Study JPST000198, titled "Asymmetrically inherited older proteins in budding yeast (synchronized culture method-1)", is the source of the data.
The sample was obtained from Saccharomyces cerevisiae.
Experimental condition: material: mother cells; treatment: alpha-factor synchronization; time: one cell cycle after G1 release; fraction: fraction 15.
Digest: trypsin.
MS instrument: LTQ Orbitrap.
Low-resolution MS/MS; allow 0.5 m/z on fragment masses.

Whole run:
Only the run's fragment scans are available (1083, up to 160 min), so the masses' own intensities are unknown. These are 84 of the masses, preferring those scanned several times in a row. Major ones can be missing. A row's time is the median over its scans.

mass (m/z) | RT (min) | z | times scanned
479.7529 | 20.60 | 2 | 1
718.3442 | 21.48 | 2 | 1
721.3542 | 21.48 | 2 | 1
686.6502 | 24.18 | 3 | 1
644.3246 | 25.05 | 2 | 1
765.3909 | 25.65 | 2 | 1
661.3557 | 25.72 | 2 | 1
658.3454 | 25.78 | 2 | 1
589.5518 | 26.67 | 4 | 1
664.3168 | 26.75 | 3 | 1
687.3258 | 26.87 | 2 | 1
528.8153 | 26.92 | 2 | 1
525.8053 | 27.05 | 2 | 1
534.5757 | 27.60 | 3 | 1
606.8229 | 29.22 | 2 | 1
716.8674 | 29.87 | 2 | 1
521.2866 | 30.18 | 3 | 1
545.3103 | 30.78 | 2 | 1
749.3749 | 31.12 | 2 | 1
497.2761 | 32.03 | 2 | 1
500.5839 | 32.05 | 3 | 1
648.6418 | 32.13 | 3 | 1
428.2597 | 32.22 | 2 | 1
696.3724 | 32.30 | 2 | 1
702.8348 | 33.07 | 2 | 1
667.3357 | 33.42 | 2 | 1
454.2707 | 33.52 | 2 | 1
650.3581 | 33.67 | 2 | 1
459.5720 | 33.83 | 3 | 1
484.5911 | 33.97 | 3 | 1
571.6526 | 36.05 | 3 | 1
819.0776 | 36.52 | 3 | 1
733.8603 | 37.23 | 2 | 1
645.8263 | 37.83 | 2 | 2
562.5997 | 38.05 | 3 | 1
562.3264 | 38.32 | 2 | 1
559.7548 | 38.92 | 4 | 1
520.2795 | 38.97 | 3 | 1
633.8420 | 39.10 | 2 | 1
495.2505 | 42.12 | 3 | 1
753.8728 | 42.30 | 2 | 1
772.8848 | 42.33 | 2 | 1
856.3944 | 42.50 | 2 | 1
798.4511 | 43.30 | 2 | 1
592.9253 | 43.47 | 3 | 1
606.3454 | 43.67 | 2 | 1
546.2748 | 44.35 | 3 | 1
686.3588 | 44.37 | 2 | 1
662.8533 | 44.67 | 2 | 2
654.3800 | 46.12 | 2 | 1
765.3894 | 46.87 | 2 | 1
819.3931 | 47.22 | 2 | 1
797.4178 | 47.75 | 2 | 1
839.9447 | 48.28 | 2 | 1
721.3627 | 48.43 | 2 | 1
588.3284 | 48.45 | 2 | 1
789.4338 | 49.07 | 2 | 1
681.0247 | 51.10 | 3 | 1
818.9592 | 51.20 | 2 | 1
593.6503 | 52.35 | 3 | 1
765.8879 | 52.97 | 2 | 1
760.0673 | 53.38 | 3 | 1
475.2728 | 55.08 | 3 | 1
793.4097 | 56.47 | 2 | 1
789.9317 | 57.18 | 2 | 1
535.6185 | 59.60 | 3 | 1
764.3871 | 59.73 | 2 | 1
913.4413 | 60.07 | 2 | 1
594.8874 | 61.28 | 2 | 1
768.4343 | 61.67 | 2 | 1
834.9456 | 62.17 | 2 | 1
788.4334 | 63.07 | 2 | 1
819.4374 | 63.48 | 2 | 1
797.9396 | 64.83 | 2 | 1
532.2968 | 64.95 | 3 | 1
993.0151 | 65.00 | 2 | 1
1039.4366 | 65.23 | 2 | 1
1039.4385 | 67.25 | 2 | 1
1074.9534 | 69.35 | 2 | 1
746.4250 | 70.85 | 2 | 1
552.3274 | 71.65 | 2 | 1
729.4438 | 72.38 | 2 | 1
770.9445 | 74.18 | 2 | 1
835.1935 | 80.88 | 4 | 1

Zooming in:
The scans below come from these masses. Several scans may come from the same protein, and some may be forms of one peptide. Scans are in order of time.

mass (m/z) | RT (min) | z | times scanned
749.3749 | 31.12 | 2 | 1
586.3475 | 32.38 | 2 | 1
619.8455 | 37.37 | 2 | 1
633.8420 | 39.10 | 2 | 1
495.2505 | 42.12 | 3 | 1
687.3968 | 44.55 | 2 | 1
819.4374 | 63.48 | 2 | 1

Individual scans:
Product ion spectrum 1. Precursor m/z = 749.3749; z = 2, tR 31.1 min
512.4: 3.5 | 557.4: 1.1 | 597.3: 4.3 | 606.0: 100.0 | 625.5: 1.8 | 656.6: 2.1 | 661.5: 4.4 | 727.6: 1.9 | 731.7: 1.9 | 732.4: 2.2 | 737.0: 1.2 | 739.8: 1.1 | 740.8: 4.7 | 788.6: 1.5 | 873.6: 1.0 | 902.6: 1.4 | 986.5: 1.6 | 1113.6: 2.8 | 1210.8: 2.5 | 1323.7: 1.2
First choice: TGEPPNNYITHVR - near certain, 99%
From: Exocyst complex component SEC3 (SEC3, P33332)
Explained peaks: {"y10(2+)": 606.0, "y11-18(2+)": 661.5, "y4": 512.4, "y9": 1113.6, "y10": 1210.8, "y5": 625.5, "b9": 986.5, "b12": 1323.7, "b8": 873.6}

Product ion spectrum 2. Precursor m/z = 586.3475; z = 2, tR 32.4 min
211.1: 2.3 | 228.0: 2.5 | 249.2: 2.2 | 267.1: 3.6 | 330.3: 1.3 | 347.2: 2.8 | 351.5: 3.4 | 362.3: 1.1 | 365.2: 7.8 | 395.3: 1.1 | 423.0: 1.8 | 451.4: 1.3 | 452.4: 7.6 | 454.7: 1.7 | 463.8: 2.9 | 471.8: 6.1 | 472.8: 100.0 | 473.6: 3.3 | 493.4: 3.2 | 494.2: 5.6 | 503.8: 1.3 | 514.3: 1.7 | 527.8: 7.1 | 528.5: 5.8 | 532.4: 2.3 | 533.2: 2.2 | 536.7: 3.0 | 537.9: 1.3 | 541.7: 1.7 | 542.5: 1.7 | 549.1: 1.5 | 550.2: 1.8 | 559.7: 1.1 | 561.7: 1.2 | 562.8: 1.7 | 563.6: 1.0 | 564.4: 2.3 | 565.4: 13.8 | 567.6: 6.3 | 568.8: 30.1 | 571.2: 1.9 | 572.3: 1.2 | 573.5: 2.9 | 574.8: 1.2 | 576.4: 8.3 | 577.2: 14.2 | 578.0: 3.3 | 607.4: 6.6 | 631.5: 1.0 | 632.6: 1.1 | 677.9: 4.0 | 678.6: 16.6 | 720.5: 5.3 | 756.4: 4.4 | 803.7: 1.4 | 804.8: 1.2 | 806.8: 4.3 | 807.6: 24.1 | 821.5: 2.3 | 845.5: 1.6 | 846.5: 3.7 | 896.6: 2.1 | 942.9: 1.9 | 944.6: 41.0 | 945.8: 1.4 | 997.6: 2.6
First choice: VQHEIITGLR[+6.0201] - near certain, 99%
From: Rho GDP-dissociation inhibitor (RDI1, Q12434)
Explained peaks: {"y8(2+)": 472.8, "y8": 944.6, "y7": 807.6, "y6": 678.6, "parent-18(2+)": 577.2, "y5": 565.4, "b3": 365.2, "y4": 452.4, "b5": 607.4, "b4": 494.2, "b6": 720.5, "y3": 351.5, "b3-18": 347.2, "b2": 228.0, "b2-17": 211.1, "b7": 821.5, "y8+i": 945.8}

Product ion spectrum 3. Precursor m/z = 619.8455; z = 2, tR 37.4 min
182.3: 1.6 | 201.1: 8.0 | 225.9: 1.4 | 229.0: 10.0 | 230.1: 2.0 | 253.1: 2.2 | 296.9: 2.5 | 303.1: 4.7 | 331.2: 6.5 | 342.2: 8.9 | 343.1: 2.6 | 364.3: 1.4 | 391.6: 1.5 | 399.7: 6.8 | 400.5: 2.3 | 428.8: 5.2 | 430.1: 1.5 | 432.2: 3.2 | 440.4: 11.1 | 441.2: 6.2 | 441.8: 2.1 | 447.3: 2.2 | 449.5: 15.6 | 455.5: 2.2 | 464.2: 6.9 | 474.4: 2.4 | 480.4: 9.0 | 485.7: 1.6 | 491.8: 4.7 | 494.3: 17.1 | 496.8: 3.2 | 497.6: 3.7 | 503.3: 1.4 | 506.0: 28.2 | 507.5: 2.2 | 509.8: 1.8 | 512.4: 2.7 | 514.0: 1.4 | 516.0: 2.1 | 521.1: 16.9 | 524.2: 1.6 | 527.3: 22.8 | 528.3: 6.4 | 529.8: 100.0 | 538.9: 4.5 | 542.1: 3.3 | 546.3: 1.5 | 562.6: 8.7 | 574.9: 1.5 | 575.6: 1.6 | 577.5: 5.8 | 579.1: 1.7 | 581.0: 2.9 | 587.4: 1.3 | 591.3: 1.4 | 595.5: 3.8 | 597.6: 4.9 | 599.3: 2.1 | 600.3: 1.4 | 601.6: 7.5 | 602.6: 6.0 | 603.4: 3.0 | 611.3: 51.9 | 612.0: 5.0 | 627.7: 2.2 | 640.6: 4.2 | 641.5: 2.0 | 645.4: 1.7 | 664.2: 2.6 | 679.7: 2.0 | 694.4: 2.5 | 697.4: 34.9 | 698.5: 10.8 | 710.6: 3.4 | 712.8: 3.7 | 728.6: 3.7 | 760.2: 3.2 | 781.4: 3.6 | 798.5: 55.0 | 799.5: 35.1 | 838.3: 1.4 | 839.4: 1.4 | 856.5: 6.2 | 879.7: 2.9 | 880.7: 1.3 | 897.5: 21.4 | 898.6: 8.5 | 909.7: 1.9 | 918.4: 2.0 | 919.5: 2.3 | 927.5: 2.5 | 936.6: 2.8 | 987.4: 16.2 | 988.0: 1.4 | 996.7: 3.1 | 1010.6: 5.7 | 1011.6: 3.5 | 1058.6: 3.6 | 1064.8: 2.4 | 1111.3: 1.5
First choice: DILVTGISHQR - near certain, 99%
From: THO complex subunit 2 (THO2, P53552)
Explained peaks: {"y7": 798.5, "parent-18(2+)": 611.3, "y6": 697.4, "y9(2+)": 506.0, "y4": 527.3, "y8": 897.5, "y8(2+)": 449.5, "y3": 440.4, "y6+i": 698.5, "b2": 229.0, "b3": 342.2, "y10(2+)": 562.6, "y8+i": 898.6, "a2": 201.1, "y4+i": 528.3, "y9": 1010.6, "y9+i": 1011.6, "b9": 936.6, "b7-18": 694.4, "b10": 1064.8, "b6": 599.3}

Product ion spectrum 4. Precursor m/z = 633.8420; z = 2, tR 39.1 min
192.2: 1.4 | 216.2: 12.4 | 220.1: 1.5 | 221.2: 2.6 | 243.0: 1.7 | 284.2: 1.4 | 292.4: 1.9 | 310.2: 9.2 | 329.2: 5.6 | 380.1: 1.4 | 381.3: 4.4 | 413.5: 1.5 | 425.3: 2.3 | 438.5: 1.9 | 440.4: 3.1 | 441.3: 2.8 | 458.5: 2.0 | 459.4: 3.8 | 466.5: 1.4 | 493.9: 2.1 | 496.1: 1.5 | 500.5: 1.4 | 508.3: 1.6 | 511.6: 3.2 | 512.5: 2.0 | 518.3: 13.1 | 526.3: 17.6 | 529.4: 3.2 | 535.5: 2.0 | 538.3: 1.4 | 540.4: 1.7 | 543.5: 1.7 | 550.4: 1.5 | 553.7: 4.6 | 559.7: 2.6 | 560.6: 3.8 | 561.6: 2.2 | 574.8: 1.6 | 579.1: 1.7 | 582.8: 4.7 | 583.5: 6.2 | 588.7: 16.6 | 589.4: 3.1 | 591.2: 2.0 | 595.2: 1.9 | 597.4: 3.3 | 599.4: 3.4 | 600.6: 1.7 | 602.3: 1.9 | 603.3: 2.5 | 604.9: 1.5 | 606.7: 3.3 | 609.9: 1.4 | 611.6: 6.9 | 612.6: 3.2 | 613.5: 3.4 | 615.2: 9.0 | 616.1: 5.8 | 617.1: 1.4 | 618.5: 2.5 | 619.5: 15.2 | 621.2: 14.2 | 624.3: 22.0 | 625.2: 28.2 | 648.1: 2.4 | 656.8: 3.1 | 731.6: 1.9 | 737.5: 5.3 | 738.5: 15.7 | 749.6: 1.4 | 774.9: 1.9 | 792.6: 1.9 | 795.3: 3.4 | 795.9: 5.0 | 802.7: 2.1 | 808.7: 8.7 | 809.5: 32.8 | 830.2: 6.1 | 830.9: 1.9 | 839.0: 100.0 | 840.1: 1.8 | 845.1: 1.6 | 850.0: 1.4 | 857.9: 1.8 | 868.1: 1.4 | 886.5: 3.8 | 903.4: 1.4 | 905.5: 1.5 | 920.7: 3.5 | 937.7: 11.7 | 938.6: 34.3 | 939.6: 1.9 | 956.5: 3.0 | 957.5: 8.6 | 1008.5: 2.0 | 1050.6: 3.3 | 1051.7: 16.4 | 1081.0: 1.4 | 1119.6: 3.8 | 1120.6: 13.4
First choice: TNIEALTHAYK[+6.0201] - near certain, 99%
From: Pre-rRNA-processing protein IPI3 (IPI3, P53877)
Explained peaks: {"y8": 938.6, "y7": 809.5, "parent-18(2+)": 625.2, "b6-18": 624.3, "y9(2+)": 526.3, "y9": 1051.7, "y6": 738.5, "b2": 216.2, "y10(2+)": 583.5, "b3": 329.2, "y8-18": 920.7, "b5": 529.4, "b4-18": 440.4, "y8+i": 939.6}

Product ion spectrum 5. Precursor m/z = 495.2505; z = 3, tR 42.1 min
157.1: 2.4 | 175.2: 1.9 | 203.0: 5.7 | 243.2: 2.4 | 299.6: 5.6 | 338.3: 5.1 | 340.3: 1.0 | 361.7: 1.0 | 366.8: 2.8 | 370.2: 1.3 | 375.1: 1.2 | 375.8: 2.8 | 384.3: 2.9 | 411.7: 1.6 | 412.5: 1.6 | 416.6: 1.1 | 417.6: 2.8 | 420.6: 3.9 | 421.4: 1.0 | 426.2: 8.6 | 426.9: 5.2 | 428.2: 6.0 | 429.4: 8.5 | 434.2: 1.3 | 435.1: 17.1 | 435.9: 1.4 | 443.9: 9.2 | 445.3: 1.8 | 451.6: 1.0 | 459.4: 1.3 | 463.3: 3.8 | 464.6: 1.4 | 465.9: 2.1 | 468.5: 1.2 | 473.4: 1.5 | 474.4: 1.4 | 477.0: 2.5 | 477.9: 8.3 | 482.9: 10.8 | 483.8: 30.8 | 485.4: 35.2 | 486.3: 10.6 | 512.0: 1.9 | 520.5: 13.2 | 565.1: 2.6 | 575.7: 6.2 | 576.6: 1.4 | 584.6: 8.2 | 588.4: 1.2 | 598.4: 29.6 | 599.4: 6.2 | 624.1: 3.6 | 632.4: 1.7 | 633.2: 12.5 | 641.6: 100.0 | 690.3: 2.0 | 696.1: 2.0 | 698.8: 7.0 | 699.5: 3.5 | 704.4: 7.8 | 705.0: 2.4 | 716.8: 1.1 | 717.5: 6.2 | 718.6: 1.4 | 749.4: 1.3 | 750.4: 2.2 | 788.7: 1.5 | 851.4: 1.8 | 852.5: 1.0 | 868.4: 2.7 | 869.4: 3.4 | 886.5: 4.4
First choice: SDNQNHALIFYR[+6.0201] - near certain, 99%
From: 1,3-beta-glucan synthase component FKS1 (FKS1, P38631) (or a close relative)
Explained peaks: {"y10(2+)": 641.6, "y8(2+)": 520.5, "y9(2+)": 584.6, "y11(2+)": 698.8, "y5": 717.5, "b2": 203.0, "y7(2+)": 463.3, "y5+i": 718.6}

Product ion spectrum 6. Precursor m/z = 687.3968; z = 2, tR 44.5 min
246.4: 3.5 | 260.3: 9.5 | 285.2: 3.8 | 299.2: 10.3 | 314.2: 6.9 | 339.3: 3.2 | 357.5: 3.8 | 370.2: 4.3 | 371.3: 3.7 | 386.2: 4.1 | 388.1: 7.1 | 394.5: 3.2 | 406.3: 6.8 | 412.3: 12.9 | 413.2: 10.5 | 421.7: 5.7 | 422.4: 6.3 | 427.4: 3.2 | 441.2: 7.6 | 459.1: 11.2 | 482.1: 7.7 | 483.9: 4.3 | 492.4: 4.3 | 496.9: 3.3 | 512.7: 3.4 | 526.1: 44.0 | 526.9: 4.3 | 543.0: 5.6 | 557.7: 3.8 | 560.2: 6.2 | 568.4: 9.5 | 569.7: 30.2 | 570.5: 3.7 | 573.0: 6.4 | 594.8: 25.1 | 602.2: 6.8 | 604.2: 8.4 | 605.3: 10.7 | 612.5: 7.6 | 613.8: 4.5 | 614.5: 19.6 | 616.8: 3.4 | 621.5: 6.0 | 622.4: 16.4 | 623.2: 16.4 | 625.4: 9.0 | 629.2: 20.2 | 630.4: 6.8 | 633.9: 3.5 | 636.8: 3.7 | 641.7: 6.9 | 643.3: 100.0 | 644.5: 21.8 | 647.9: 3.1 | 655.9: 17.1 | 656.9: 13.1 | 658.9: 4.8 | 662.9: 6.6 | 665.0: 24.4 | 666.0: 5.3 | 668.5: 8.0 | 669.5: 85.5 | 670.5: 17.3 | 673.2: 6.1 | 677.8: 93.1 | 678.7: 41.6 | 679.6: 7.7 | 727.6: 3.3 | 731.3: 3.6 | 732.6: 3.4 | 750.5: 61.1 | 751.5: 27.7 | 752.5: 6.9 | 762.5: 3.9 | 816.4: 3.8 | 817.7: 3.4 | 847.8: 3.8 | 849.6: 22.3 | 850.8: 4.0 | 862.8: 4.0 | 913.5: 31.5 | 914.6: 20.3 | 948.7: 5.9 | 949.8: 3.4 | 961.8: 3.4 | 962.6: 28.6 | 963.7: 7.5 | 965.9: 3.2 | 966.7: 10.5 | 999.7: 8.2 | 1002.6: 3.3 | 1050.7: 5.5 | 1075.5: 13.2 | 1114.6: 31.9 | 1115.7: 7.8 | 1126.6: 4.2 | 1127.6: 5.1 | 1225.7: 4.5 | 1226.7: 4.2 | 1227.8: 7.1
First choice: NALLISHLHDLK - near certain, 99%
From: Cell division control protein 11 (CDC11, P32458)
Explained peaks: {"b10": 1114.6, "y8": 962.6, "y10(2+)": 594.8, "y7": 849.6, "b11(2+)": 614.5, "y9": 1075.5, "b4": 412.3, "b3": 299.2, "y2": 260.3, "y5": 625.4, "b9": 999.7, "b10+i": 1115.7, "b6": 612.5, "y8+i": 963.7, "b11": 1227.8, "y6": 762.5}

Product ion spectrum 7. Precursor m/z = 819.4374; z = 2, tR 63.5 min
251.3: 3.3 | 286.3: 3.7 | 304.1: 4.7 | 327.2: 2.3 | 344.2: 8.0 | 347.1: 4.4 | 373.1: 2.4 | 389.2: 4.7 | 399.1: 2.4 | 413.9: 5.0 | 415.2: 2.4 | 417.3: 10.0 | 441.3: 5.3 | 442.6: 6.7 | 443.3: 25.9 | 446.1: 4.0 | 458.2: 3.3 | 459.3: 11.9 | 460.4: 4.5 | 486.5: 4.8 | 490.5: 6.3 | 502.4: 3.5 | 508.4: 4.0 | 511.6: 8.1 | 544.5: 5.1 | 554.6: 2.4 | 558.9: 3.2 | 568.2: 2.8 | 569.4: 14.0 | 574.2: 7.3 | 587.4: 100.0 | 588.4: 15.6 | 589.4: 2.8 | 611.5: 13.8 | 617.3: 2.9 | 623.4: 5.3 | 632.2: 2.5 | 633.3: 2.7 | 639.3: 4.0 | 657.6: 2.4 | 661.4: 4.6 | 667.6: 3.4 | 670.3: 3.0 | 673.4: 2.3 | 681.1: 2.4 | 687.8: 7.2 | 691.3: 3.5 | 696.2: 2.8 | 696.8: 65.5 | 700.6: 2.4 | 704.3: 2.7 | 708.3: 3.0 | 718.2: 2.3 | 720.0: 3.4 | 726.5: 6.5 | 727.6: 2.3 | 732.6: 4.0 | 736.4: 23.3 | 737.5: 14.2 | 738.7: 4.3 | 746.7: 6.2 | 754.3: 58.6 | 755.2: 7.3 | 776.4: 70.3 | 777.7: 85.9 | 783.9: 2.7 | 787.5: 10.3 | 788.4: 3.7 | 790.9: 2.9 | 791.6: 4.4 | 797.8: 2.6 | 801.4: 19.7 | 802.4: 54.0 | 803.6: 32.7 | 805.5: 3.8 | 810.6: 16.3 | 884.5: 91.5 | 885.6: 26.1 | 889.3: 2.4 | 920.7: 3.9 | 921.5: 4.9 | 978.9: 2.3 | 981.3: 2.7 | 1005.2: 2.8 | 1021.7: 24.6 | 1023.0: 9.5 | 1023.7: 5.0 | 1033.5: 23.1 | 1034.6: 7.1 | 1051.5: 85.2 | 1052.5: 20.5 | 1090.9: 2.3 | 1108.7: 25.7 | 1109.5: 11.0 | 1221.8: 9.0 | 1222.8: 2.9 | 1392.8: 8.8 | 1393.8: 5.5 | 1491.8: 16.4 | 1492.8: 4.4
First choice: MDGIISHPSIPPFVK - near certain, 99%
From: Pore membrane protein of 33 kDa (POM33, Q12164)
Explained peaks: {"y5": 587.4, "y8": 884.5, "b10": 1051.5, "y13(2+) or b13(2+)": 696.8, "b7": 754.3, "y8+i": 885.6, "y10": 1108.7, "y9": 1021.7, "b7-18": 736.4, "b10-18": 1033.5, "b10+i": 1052.5, "b14": 1491.8, "parent-18(2+)": 810.6, "y5+i": 588.4, "b7-18+i": 737.5, "y5-18": 569.4, "y11(2+)": 611.5, "y10+i": 1109.5, "y7": 787.5, "b4": 417.3, "y11": 1221.8, "b13": 1392.8, "y9(2+)": 511.6, "b7+i": 755.2, "b10-18+i": 1034.6, "y4": 490.5, "b13+i": 1393.8, "a4": 389.2, "b3": 304.1, "b14+i": 1492.8, "y7+i": 788.4, "b6": 617.3, "y11+i": 1222.8, "y6": 700.6, "b4-18": 399.1}

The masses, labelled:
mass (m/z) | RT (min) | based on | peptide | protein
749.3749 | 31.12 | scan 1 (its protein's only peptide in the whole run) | TGEPPNNYITHVR | SEC3 (rests on one peptide)
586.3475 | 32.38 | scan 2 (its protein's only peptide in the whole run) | VQHEIITGLR[+6.0201] | RDI1 (rests on one peptide)
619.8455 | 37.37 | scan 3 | DILVTGISHQR | THO2
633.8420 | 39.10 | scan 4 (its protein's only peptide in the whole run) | TNIEALTHAYK[+6.0201] | IPI3 (rests on one peptide)
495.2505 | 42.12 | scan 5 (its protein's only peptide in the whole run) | SDNQNHALIFYR[+6.0201] | FKS1 (or a close relative) (rests on one peptide)
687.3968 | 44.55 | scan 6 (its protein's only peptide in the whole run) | NALLISHLHDLK | CDC11 (rests on one peptide)
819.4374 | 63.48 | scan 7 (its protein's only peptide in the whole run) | MDGIISHPSIPPFVK | POM33 (rests on one peptide)